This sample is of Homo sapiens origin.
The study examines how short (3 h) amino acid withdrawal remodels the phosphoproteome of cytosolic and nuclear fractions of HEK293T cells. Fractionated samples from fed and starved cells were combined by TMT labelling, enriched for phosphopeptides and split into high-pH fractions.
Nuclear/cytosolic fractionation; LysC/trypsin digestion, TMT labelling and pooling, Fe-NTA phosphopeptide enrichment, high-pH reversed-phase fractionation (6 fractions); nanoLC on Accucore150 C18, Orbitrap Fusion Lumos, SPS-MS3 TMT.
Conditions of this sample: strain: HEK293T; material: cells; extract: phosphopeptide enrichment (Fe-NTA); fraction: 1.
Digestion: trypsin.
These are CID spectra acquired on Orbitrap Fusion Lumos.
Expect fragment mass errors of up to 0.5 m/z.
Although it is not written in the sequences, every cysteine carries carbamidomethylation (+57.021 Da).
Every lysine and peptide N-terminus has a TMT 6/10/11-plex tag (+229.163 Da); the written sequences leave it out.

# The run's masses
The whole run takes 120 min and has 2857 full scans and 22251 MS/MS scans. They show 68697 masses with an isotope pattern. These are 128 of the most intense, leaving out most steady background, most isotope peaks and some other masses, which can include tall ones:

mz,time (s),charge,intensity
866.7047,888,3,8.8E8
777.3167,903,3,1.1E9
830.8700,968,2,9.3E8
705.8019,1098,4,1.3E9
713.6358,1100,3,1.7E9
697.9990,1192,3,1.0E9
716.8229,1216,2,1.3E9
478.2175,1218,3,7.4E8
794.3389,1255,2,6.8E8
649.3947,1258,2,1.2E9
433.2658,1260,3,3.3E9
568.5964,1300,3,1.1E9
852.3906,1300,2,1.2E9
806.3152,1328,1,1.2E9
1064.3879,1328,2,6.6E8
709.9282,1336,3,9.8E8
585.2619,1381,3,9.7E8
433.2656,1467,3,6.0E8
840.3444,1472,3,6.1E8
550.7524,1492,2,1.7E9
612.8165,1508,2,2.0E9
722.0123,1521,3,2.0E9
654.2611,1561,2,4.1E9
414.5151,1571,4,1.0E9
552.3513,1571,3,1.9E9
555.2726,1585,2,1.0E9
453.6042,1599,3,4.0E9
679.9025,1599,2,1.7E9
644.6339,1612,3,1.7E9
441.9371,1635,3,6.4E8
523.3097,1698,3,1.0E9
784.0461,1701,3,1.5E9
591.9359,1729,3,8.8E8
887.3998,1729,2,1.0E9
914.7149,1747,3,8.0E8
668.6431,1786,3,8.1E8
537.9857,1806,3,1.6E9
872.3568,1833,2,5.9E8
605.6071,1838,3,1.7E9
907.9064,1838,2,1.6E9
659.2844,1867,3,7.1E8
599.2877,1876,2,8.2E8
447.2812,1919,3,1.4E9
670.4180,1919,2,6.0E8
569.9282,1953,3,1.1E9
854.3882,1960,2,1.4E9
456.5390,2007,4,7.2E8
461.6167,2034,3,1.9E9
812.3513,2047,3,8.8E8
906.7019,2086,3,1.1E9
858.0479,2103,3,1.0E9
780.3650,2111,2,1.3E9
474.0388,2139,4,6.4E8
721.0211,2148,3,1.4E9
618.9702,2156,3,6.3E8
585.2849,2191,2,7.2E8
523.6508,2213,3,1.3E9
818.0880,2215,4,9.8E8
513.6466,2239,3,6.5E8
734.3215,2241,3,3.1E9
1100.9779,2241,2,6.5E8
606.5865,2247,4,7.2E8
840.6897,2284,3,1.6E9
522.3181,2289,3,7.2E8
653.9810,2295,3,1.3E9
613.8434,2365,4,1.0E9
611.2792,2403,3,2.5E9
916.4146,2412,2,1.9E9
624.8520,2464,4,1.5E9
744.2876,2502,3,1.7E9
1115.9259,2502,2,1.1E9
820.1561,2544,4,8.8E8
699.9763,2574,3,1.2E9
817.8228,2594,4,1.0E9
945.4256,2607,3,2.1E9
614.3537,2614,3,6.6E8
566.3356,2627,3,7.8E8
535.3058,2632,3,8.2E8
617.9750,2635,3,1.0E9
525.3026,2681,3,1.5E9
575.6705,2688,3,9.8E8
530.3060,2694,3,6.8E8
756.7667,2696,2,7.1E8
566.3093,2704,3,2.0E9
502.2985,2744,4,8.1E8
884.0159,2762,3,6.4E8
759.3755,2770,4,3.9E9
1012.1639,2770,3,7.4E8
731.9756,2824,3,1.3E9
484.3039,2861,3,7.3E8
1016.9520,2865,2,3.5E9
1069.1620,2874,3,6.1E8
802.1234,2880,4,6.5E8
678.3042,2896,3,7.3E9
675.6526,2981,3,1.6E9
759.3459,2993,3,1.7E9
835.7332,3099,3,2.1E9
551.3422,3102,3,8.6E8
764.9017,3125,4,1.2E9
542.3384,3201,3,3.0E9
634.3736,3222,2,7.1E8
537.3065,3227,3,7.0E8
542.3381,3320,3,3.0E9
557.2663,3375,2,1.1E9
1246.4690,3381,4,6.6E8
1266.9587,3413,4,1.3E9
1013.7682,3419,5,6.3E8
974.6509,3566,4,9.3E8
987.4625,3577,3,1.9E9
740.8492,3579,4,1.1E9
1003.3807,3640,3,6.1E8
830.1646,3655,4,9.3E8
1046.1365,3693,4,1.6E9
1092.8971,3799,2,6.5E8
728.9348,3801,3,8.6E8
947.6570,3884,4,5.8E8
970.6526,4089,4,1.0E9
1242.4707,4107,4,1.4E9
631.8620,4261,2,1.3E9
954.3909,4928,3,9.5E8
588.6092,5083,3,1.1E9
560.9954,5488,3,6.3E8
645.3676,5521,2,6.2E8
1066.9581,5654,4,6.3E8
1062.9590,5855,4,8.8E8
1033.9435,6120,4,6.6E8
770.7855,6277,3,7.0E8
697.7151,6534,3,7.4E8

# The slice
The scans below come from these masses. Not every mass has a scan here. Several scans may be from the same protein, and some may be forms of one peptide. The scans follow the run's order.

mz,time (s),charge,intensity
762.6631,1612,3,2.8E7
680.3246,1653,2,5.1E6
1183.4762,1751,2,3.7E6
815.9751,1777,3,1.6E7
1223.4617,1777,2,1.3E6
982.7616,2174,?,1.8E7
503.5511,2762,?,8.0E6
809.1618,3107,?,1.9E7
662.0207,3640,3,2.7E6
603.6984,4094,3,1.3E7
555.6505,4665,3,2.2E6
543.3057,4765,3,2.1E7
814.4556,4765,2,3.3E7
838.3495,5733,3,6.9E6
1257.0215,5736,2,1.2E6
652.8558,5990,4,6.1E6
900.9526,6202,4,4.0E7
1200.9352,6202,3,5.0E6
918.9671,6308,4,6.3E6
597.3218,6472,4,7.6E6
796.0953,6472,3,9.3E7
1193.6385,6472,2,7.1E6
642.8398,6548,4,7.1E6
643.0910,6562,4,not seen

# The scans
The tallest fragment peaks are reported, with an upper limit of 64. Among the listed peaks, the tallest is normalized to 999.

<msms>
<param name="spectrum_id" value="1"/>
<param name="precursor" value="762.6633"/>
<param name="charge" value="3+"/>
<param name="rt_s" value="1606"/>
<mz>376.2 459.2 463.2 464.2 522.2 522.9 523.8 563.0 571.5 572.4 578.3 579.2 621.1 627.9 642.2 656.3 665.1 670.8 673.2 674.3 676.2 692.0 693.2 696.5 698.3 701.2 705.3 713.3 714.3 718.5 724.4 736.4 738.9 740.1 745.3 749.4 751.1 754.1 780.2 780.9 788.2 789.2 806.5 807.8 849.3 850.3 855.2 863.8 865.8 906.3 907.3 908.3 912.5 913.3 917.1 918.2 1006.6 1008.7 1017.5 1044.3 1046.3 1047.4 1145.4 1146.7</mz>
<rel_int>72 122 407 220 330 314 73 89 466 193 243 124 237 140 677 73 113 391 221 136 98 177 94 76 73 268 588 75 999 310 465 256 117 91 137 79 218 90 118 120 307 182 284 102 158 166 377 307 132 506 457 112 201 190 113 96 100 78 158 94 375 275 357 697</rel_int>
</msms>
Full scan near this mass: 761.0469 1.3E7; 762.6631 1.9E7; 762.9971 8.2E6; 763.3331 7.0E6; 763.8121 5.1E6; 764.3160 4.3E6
Fragment ions: 376.2: y1 +K | 463.2: y2 +S | 578.3: y3 +D | 780.2: y5 +SD | 571.5: y8^2 +HGS[Phospho] | 807.8: y12^2 | 459.2: b2 +ND | 673.2: b4 +VD | 1046.3: b7 +DEE | 1145.4: b8 +V | 642.2: b9^2 +H | 670.8: b10^2 +G | 855.2: b13^2 +S[Phospho]SD | 912.5: b14^2 +D | 849.3: y6-H3PO4 | 522.2: y8-H3PO4^2 | 656.3: b4-NH3 | 676.2: y4-NH3 or y10-H2O^2 | 788.2: b5 or b12-H2O^2 | 579.2: y3+i | 1047.4: b7+i
Peptide call: NDVDDEEVHGS[Phospho]SDDSK
P(correct): 0.65
Not ruled out: NDVDDEEVHGSS[Phospho]DDSK 0.35
The site of the modification is ambiguous.
Source protein: Centromere protein C (CENPC, Q03188)

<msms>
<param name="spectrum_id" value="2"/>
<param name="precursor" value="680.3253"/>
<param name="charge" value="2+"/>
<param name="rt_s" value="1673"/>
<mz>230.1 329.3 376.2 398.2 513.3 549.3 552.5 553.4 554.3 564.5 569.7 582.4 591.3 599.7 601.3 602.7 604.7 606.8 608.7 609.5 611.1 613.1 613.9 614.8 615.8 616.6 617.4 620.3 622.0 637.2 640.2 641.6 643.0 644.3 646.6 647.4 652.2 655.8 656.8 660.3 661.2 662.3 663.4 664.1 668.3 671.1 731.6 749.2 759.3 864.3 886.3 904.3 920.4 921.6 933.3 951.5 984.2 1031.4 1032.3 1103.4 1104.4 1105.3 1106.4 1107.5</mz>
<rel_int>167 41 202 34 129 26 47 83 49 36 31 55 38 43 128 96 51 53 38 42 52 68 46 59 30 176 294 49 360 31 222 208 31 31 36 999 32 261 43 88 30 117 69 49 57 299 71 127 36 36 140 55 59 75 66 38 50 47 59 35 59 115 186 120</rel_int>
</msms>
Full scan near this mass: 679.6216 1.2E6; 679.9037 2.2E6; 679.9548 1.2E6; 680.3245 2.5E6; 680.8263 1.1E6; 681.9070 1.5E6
Fragment ions: 376.2: y1 +K | 620.3: y3 +ED | 749.2: y4 +E | 864.3: y5 +D | 1031.4: y6 +S[Phospho] | 329.3: b1 +V | 398.2: b2-H3PO4 | 513.3: b3-H3PO4 | 886.3: b6-H3PO4 | 671.1: precursor-H2O^2
Peptide call: VS[Phospho]DEEDK
P(correct): 0.80
Not ruled out: none of these 0.20
Source protein: Centromere protein C (CENPC, Q03188), if the peptide is right

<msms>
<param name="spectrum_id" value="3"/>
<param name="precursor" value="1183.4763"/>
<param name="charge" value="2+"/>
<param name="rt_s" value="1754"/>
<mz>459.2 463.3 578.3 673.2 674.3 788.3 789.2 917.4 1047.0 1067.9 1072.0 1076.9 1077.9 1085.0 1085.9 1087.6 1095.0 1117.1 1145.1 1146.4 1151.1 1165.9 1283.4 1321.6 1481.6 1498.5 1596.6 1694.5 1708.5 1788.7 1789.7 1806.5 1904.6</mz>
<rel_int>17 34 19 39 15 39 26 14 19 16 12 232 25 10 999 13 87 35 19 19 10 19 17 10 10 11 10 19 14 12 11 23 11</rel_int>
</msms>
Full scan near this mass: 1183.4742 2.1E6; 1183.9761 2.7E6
Fragment ions: 463.3: y2 +SK | 578.3: y3 +D | 459.2: b2 +ND | 673.2: b4 +VD | 788.3: b5 +D | 917.4: b6 +E | 1321.6: b10-H2O | 674.3: b4+i
Peptide call: NDVDDEEVHGS[Phospho]S[Phospho]DDSK
P(correct): 0.85
Not ruled out: none of these 0.15
Source protein: Centromere protein C (CENPC, Q03188)

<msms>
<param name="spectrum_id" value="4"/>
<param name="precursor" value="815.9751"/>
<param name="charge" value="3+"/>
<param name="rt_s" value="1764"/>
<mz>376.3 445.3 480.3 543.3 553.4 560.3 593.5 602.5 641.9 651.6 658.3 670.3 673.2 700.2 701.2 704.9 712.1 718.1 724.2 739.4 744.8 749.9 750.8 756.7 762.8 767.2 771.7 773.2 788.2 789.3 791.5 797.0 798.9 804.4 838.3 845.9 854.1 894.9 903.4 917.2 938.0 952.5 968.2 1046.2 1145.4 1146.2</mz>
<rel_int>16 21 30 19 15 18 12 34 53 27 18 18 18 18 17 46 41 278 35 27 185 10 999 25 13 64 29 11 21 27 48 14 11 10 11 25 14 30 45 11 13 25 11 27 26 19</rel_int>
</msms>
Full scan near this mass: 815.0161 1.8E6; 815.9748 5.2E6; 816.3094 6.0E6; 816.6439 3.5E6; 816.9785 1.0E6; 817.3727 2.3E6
Fragment ions: 1046.2: b7 | 1145.4: b8 +V | 641.9: b9^2 +H | 894.9: b13^2 | 952.5: b14^2 +D | 445.3: y2-H3PO4 | 704.9: b11-H3PO4^2 | 744.8: b11-H2O^2 | 845.9: b13-H3PO4^2 | 903.4: b14-H3PO4^2 | 1146.2: b8+i
Peptide call: NDVDDEEVHGS[Phospho]S[Phospho]DDS[Phospho]K
P(correct): 0.98
Source protein: Centromere protein C (CENPC, Q03188)

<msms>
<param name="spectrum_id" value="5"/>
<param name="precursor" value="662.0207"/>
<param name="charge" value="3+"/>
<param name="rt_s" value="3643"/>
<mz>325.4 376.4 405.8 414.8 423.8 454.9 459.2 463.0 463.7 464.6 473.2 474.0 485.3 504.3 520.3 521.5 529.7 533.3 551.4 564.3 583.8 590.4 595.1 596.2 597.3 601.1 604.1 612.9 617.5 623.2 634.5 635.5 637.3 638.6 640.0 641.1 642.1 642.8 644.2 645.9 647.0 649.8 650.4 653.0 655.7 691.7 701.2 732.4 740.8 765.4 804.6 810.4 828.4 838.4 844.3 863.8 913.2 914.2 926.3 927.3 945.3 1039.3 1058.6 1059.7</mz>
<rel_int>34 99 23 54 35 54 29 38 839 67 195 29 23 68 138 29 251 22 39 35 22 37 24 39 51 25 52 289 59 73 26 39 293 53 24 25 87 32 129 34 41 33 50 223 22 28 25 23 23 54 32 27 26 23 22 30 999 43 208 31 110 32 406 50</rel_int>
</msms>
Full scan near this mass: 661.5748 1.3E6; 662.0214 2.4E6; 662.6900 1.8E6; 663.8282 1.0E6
Fragment ions: 376.4: y1 +K | 504.3: y2 +Q | 926.3: y6 | 463.7: y6^2 | 1039.3: y7 +I | 520.3: y7^2 | 732.4: b5 | 945.3: b7 +NV | 473.2: b7^2 | 1058.6: b8 +I | 529.7: b8^2 | 644.2: y4-H2O | 642.1: y10-H3PO4^2 | 612.9: b10-H3PO4^2 | 653.0: b10-H2O^2 | 927.3: y6+i | 1059.7: b8+i
Peptide call: TSVSQNVIPS[Phospho]SAQK
P(correct): 0.50
Not ruled out: TSVSQNVIPSS[Phospho]AQK 0.50
The site of the modification is ambiguous.
Source protein: Centromere protein C (CENPC, Q03188)

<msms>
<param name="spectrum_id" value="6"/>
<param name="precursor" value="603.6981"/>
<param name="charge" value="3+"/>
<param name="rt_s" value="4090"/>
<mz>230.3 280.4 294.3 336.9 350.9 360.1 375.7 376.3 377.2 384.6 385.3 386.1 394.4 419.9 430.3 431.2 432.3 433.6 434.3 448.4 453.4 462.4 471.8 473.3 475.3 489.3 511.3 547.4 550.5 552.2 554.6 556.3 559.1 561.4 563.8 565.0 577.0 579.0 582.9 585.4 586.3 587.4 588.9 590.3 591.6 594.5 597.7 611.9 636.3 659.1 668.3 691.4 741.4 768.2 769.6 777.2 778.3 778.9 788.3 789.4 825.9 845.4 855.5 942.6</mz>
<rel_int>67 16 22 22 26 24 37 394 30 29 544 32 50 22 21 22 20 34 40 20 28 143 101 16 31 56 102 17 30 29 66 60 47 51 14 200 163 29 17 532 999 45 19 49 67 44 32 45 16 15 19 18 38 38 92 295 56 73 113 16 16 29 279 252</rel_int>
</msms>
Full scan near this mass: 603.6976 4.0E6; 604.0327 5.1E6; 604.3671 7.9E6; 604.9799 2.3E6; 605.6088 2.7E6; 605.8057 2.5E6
Fragment ions: 376.3: y1 +K | 489.3: y2 +L | 590.3: y3 +T | 788.3: y5 +PT | 845.4: y6 +G | 942.6: y7 +P | 471.8: y7^2 | 511.3: b5^2 | 769.6: b3-H3PO4 | 385.3: b3-H3PO4^2 | 462.4: b5-H3PO4^2 | 561.4: b7-H3PO4^2 | 377.2: y1+i | 789.4: y5+i
Peptide call: KLS[Phospho]PGPTTLK
P(correct): 0.99
Source protein: Ataxin-7-like protein 2 (ATXN7L2, Q5T6C5)

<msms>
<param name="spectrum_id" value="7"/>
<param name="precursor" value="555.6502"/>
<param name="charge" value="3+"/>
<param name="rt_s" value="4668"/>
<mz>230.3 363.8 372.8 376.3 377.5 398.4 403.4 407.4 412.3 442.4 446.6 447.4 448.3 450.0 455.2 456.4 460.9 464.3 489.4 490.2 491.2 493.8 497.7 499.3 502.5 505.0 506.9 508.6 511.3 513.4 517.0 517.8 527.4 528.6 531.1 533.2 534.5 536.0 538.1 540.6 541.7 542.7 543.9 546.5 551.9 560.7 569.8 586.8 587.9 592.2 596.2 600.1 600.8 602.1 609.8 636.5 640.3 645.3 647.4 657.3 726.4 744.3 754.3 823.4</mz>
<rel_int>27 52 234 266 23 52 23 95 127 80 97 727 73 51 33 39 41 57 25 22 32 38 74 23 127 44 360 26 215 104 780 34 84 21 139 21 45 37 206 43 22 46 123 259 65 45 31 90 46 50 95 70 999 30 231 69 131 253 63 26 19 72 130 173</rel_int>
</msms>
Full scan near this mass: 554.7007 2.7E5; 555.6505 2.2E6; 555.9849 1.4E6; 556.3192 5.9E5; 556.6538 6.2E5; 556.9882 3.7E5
Fragment ions: 376.3: y1 +K | 447.4: y2 +A | 546.5: y3 +V | 647.4: y4 +T | 372.8: y5^2 +P | 456.4: y6^2 +S[Phospho] | 513.4: y7^2 +N | 527.4: b3 +SPL | 640.3: b4 +L | 609.8: b9^2 | 645.3: b10^2 +A | 407.4: y6-H3PO4^2 | 464.3: y7-H3PO4^2 | 823.4: b6-H3PO4 | 412.3: b6-H3PO4^2 | 460.9: b7-H3PO4^2 | 511.3: b8-H3PO4^2 | 600.8: b9-H2O^2 | 377.5: y1+i | 448.3: y2+i | 528.6: b3+i
Peptide call: SPLLNS[Phospho]PTVAK
P(correct): 0.99
Source protein: Homeobox protein Hox-A3 (HOXA3, O43365)

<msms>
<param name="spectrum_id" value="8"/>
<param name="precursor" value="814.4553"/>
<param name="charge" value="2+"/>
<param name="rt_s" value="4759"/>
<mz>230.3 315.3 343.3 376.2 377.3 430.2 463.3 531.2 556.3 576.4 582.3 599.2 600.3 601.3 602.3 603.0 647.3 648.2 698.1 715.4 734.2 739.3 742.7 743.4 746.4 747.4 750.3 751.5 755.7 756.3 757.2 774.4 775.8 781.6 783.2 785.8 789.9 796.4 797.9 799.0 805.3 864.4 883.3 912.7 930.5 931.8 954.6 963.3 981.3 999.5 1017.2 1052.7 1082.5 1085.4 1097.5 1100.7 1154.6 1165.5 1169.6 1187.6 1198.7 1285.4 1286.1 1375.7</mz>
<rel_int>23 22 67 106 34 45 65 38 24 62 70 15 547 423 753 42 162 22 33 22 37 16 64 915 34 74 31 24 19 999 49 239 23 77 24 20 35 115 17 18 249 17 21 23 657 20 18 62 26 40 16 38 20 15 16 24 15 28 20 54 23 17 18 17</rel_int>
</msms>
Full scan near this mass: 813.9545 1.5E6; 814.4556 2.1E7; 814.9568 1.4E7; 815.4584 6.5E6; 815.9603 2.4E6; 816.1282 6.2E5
Fragment ions: 376.2: y1 +K | 463.3: y2 +S | 576.4: y3 +L | 647.3: y4 +A | 746.4: y5 +V | 930.5: y7 +PS | 1198.7: y9 +TS[Phospho] | 343.3: b1 +I | 430.2: b2 +S | 531.2: b3 +T | 698.1: b4 +S[Phospho] | 981.3: b7 +PSV | 1052.7: b8 +A | 1165.5: b9 +L | 999.5: y8-H3PO4 | 1100.7: y9-H3PO4 | 1187.6: y10-H3PO4 | 600.3: b4-H3PO4 | 864.4: b6-H2O | 883.3: b7-H3PO4 | 954.6: b8-H3PO4 | 1154.6: b10-H3PO4 | 315.3: a1 | 805.3: precursor-H2O^2 | 377.3: y1+i | 648.2: y4+i
Peptide call: ISTS[Phospho]PSVALSK
P(correct): 0.98
Source protein: BCL-6 corepressor (BCOR, Q6W2J9)

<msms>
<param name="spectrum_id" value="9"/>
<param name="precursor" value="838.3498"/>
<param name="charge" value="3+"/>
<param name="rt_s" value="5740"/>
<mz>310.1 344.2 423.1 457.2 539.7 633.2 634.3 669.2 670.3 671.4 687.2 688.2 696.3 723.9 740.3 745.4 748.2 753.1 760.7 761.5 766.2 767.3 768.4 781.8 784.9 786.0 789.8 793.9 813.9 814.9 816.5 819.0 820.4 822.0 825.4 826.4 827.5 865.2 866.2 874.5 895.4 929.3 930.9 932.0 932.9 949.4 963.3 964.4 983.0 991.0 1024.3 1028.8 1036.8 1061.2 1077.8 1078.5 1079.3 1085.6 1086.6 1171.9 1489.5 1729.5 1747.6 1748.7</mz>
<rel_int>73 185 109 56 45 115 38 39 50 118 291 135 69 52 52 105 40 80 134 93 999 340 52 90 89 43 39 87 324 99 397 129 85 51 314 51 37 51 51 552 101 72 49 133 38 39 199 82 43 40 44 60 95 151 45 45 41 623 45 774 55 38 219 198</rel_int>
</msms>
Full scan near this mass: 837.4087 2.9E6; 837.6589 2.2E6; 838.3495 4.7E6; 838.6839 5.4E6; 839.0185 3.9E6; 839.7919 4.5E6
Fragment ions: 344.2: y3 +PLD | 457.2: y4 +L | 766.2: y7 +PPD | 895.4: y8 +E | 1024.3: y9 +E | 687.2: b4 | 816.5: b5 +E | 963.3: b6 +F | 1078.5: b7 +D | 1489.5: b10 +S[Phospho]DE | 745.4: b10^2 | 1747.6: b12 +EE | 874.5: b12^2 | 1028.8: b15^2 +PPD | 1085.6: b16^2 +L | 748.2: y7-H2O | 670.3: b4-NH3 | 696.3: b10-H3PO4^2 | 760.7: b11-H3PO4^2 | 1729.5: b12-H2O | 825.4: b12-H3PO4^2 | 865.2: b12-H2O^2 | 1036.8: b16-H3PO4^2 | 688.2: b4+i | 767.3: y7+i | 964.4: b6+i | 1748.7: b12+i
Peptide call: DENVEFDS[Phospho]DEEEPPDLPLD
P(correct): 0.99
Source protein: Sodium channel modifier 1 (SCNM1, Q9BWG6)

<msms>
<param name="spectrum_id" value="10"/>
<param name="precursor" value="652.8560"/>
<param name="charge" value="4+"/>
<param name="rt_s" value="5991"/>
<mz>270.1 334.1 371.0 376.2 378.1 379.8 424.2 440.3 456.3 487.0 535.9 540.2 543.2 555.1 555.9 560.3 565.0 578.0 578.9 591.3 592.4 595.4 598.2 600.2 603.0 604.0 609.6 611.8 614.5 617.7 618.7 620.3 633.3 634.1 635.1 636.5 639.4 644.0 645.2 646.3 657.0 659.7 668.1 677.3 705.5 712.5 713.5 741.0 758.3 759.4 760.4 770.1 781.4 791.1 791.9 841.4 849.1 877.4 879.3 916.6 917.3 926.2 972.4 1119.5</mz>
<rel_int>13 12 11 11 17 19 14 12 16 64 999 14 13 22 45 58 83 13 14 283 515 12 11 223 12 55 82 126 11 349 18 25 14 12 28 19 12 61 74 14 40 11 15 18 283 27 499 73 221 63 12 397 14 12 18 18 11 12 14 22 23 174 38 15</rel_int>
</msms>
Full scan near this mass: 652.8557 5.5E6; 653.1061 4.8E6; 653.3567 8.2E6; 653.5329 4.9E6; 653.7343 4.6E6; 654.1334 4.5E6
Fragment ions: 535.9: y9^2 | 592.4: y10^2 +L | 705.5: y12^2 +LL | 741.0: y13^2 +A | 926.2: y17^2 | 617.7: y17^3 | 758.3: b6 | 565.0: b10^2 | 713.5: b13^2 +ALL | 770.1: b14^2 +L | 972.4: y9-H3PO4 | 487.0: y9-H3PO4^2 | 611.8: y17-H2O^3 | 591.3: b11-H2O^2 | 600.2: b11^2 or y11-H3PO4^2 | 759.4: b6+i
Peptide call: AVTSGLPGDTALLLPPS[Phospho]PRPSPR
P(correct): 0.98
Source protein: BCL-6 corepressor (BCOR, Q6W2J9)

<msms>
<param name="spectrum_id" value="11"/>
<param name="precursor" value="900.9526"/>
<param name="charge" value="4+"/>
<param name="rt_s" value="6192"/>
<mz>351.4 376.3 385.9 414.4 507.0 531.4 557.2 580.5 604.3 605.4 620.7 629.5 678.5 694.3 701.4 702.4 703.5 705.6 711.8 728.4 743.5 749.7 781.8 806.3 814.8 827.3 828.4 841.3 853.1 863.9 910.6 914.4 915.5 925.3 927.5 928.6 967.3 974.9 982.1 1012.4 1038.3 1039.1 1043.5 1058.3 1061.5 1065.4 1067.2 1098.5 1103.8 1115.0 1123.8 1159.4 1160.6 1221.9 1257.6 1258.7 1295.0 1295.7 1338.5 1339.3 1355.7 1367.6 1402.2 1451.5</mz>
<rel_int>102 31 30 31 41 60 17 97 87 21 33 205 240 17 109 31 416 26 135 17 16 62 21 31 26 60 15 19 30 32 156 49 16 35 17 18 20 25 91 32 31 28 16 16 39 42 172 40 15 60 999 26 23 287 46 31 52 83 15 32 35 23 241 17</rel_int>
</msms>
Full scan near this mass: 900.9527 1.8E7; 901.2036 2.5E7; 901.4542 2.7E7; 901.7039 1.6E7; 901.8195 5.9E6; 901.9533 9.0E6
Fragment ions: 376.3: y1 +K | 604.3: y3 +PM | 701.4: y4 +P | 351.4: y4^2 | 925.3: y6 +GS[Phospho] | 1012.4: y7 +S | 1159.4: y8 +F | 580.5: y8^2 | 1355.7: y10 +PV | 678.5: y10^2 | 1098.5: y18^2 | 703.5: b8^2 | 853.1: b11^2 +PSD | 1067.2: b15^2 | 1123.8: b16^2 +L | 1221.9: b18^2 +PV | 1295.0: b19^2 +F | 385.9: y5-H3PO4^2 | 414.4: y6-H3PO4^2 | 914.4: y7-H3PO4 | 1061.5: y8-H3PO4 | 531.4: y8-H3PO4^2 | 1160.6: y9-H3PO4 | 1257.6: y10-H3PO4 | 629.5: y10-H3PO4^2 | 1402.2: b22-H3PO4^2 | 605.4: y3+i | 702.4: y4+i | 915.5: y7-H3PO4+i
Peptide call: SWSEESLKPSDNEQGLPVFSGS[Phospho]PPMK
P(correct): 0.98
Source protein: BCL-6 corepressor (BCOR, Q6W2J9)

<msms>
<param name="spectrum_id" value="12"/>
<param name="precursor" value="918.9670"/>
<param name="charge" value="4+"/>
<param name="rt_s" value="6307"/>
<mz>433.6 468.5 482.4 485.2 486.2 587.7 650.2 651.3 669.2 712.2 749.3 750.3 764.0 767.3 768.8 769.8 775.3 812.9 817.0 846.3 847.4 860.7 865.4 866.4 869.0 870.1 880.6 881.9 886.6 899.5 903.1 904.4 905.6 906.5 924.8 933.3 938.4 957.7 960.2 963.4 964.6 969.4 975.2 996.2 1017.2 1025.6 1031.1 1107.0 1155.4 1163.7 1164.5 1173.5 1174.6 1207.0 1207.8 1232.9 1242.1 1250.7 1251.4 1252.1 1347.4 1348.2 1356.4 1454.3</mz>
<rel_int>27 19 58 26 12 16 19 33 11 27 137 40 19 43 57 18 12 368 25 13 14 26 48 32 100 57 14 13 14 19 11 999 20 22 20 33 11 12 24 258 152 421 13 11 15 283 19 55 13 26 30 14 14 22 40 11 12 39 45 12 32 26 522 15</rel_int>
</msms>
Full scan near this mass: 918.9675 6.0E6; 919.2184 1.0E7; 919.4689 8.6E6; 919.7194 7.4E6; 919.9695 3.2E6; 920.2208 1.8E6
Fragment ions: 768.8: y13^2 | 869.0: y15^2 +IS | 1163.7: y20^2 | 1207.0: y21^2 +S | 1250.7: y22^2 +S | 904.4: y24^3 +PL | 767.3: b5 | 963.4: b7 +PV | 1025.6: b17^2 | 485.2: b3-H3PO4 | 749.3: b5-H2O | 969.4: b16^2 or y26^3 | 486.2: b3-H3PO4+i | 750.3: b5-H2O+i | 964.6: b7+i
Peptide call: SVS[Phospho]PSPVPLSSNYIAQISNGQQLMSQPQLHR
P(correct): 0.70
Not ruled out: S[Phospho]VSPSPVPLSSNYIAQISNGQQLMSQPQLHR 0.10; SVSPS[Phospho]PVPLSSNYIAQISNGQQLMSQPQLHR 0.10
The site of the modification is ambiguous.
Source protein: Kinesin-like protein KIF23 (KIF23, Q02241)

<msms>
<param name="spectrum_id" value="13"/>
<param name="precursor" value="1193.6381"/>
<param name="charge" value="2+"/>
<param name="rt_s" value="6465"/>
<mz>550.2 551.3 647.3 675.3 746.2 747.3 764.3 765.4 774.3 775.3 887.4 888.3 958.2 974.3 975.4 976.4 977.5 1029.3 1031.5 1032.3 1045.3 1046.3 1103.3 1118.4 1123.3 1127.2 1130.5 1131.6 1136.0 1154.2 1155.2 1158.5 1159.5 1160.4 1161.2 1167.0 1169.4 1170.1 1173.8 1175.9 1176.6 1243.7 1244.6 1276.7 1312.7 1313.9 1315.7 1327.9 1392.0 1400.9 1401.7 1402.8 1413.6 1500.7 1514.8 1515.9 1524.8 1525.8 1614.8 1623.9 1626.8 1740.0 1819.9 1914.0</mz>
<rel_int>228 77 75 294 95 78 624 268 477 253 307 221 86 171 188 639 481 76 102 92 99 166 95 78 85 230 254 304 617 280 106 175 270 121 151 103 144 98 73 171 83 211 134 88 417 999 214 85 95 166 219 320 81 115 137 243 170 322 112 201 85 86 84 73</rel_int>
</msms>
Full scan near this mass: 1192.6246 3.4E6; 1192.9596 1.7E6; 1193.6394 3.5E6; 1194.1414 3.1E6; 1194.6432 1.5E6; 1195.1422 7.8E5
Fragment ions: 550.2: y3 +SSK | 764.3: y5 +TI | 976.4: y7 +PD | 675.3: b5 | 774.3: b6 +V | 887.4: b7 +I | 1031.5: b9 +SG | 1130.5: b10 +V | 1243.7: b11 +L | 1158.5: y9-H3PO4 | 1401.7: y12-H3PO4 | 1514.8: y13-H3PO4 | 1312.7: b12-H3PO4 | 1524.8: b14-H3PO4 | 647.3: a5 | 746.2: a6 | 551.3: y3+i | 765.4: y5+i | 775.3: b6+i | 888.3: b7+i | 977.5: y7+i | 1244.6: b11+i
Peptide call: PSGGFVISGVLS[Phospho]PDTISSK
P(correct): 0.99
Source protein: Centromere protein C (CENPC, Q03188)

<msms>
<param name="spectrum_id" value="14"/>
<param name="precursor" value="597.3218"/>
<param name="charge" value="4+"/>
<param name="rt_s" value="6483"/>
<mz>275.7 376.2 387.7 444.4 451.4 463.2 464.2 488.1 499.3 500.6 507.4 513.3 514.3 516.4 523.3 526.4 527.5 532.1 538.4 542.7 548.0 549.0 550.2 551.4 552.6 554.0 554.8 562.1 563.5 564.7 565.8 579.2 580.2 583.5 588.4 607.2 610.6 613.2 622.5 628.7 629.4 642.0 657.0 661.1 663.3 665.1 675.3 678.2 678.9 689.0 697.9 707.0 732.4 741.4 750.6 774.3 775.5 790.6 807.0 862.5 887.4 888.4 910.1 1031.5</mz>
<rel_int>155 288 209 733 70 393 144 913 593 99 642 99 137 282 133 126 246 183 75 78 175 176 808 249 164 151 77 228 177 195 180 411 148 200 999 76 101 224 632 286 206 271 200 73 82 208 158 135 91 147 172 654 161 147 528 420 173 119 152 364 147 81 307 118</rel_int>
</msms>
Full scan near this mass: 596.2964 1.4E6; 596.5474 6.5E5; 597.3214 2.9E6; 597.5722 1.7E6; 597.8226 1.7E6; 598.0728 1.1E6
The same neutral mass as scan 13, at another charge and at about the same time. Shared peaks include that scan's b5, b6, b7, b9 and y3.
Fragment ions: 376.2: y1 +K | 463.2: y2 +S | 550.2: y3 +S | 275.7: y3^2 | 663.3: y4 +I | 628.7: y9^2 | 678.2: y10^2 +V | 707.0: y11^2 +G | 750.6: y12^2 +S | 807.0: y13^2 +I | 675.3: b5 | 774.3: b6 +V | 887.4: b7 +I | 1031.5: b9 +SG | 516.4: b9^2 | 622.5: b11^2 +VL | 862.5: b15^2 | 507.4: b9-H2O^2 | 657.0: b12-H3PO4^2 | 464.2: y2+i | 775.5: b6+i | 888.4: b7+i
Peptide call: PSGGFVISGVLS[Phospho]PDTISSK
P(correct): 0.95
Source protein: Centromere protein C (CENPC, Q03188)

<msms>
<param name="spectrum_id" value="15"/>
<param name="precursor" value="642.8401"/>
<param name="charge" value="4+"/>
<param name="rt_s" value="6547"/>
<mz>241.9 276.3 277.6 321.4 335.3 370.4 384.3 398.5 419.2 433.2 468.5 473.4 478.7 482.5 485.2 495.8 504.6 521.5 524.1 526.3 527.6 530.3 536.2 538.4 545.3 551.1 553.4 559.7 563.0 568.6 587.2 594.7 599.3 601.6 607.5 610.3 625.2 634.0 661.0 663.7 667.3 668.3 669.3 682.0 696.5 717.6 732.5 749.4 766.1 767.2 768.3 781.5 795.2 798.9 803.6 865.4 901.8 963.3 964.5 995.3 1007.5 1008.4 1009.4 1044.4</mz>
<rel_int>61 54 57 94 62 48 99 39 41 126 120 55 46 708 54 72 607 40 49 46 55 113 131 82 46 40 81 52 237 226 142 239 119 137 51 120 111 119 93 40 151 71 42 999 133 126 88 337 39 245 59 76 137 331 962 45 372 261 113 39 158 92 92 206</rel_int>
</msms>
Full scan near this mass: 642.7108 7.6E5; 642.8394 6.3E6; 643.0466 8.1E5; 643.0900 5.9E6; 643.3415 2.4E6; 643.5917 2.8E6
Fragment ions: 553.4: y5 | 667.3: y6 +N | 795.2: y7 +Q | 1007.5: y9 +PD | 504.6: y9^2 | 568.6: y10^2 +Q | 803.6: y14^2 | 901.8: y16^2 +PV | 767.2: b5 | 963.3: b7 +PV | 717.6: b11^2 | 1044.4: b17^2 | 536.2: y5-NH3 | 485.2: b3-H3PO4 | 865.4: b7-H3PO4 | 594.7: b10-H3PO4^2 | 732.5: b12-H3PO4^2 | 482.5: y4 or b7^2 | 768.3: b5+i | 964.5: b7+i
Peptide call: SVS[Phospho]PSPVPLLFQPDQNAPPIR
P(correct): 0.80
Not ruled out: S[Phospho]VSPSPVPLLFQPDQNAPPIR 0.15; SVSPS[Phospho]PVPLLFQPDQNAPPIR 0.05
The site of the modification is ambiguous.
Source protein: a variant or close relative of Kinesin-like protein KIF23 (KIF23, Q02241)

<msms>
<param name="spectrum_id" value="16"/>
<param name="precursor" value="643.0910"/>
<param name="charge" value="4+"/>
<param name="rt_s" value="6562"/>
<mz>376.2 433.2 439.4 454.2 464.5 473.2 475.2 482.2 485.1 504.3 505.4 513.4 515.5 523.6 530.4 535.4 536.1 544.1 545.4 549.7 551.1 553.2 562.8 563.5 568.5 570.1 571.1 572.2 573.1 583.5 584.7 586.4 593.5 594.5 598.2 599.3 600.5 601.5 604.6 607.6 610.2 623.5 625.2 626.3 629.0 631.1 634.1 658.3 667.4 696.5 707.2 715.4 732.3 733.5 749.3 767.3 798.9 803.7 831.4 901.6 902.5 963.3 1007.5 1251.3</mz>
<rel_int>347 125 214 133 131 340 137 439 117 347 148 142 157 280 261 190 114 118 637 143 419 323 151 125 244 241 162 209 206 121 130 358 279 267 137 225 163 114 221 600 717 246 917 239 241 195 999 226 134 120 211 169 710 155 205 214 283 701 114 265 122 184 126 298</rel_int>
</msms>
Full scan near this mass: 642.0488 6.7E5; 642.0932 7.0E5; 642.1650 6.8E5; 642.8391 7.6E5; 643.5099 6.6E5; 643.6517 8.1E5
Fragment ions: 482.2: y4 | 553.2: y5 +A | 667.4: y6 +N | 1007.5: y9 +PDQ | 504.3: y9^2 | 568.5: y10^2 +Q | 803.7: y14^2 | 901.6: y16^2 +PV | 767.3: b5 | 535.4: y5-H2O | 749.3: b5-H2O | 732.3: b12-H3PO4^2
Peptide call: SVS[Phospho]PSPVPLLFQPDQNAPPIR selected as M+1
P(correct): 0.60
Not ruled out: SVSPS[Phospho]PVPLLFQPDQNAPPIR selected as M+1 0.15; S[Phospho]VSPSPVPLLFQPDQNAPPIR selected as M+1 0.10
The site of the modification is ambiguous.
Source protein: a variant or close relative of Kinesin-like protein KIF23 (KIF23, Q02241)

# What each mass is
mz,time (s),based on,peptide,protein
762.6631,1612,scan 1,NDVDDEEVHGS[Phospho]SDDSK (site uncertain),CENPC
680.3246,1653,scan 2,VS[Phospho]DEEDK (uncertain),"CENPC, if the peptide is right"
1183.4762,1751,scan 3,NDVDDEEVHGS[Phospho]S[Phospho]DDSK,CENPC
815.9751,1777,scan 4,NDVDDEEVHGS[Phospho]S[Phospho]DDS[Phospho]K,CENPC
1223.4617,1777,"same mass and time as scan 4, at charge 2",NDVDDEEVHGS[Phospho]S[Phospho]DDS[Phospho]K,CENPC
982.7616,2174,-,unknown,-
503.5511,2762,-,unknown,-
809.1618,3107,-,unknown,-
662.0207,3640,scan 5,TSVSQNVIPS[Phospho]SAQK (site uncertain),CENPC
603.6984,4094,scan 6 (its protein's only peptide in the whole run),KLS[Phospho]PGPTTLK,ATXN7L2 (rests on one peptide)
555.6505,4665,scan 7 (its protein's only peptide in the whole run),SPLLNS[Phospho]PTVAK,HOXA3 (rests on one peptide)
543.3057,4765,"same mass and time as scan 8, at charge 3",ISTS[Phospho]PSVALSK,BCOR
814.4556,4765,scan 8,ISTS[Phospho]PSVALSK,BCOR
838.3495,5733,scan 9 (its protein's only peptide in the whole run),DENVEFDS[Phospho]DEEEPPDLPLD,SCNM1 (rests on one peptide)
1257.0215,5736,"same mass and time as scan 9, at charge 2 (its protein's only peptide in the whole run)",DENVEFDS[Phospho]DEEEPPDLPLD,SCNM1 (rests on one peptide)
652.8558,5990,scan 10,AVTSGLPGDTALLLPPS[Phospho]PRPSPR,BCOR
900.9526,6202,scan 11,SWSEESLKPSDNEQGLPVFSGS[Phospho]PPMK,BCOR
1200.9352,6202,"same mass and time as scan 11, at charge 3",SWSEESLKPSDNEQGLPVFSGS[Phospho]PPMK,BCOR
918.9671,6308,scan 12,SVS[Phospho]PSPVPLSSNYIAQISNGQQLMSQPQLHR (site uncertain),KIF23
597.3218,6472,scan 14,PSGGFVISGVLS[Phospho]PDTISSK,CENPC
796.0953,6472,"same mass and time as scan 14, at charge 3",PSGGFVISGVLS[Phospho]PDTISSK,CENPC
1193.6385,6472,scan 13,PSGGFVISGVLS[Phospho]PDTISSK,CENPC
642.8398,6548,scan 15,SVS[Phospho]PSPVPLLFQPDQNAPPIR (site uncertain),a variant or close relative of KIF23
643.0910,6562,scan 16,SVS[Phospho]PSPVPLLFQPDQNAPPIR selected as M+1 (site uncertain),a variant or close relative of KIF23

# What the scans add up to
- Scans 1, 3, 4, 5, 13 and 14: 3 peptides of Centromere protein C (CENPC, Q03188). These scans cover residues 167-180, 699-714 and 762-780 of its 943 residues. Scan 2 may belong here too.
- Scans 8, 10 and 11: 3 peptides of BCL-6 corepressor (BCOR, Q6W2J9). These scans cover residues 320-342, 364-374 and 1269-1294 of its 1755 residues.
- Scans 12, 15 and 16: 2 peptides of Kinesin-like protein KIF23 (KIF23, Q02241) or of its close relatives.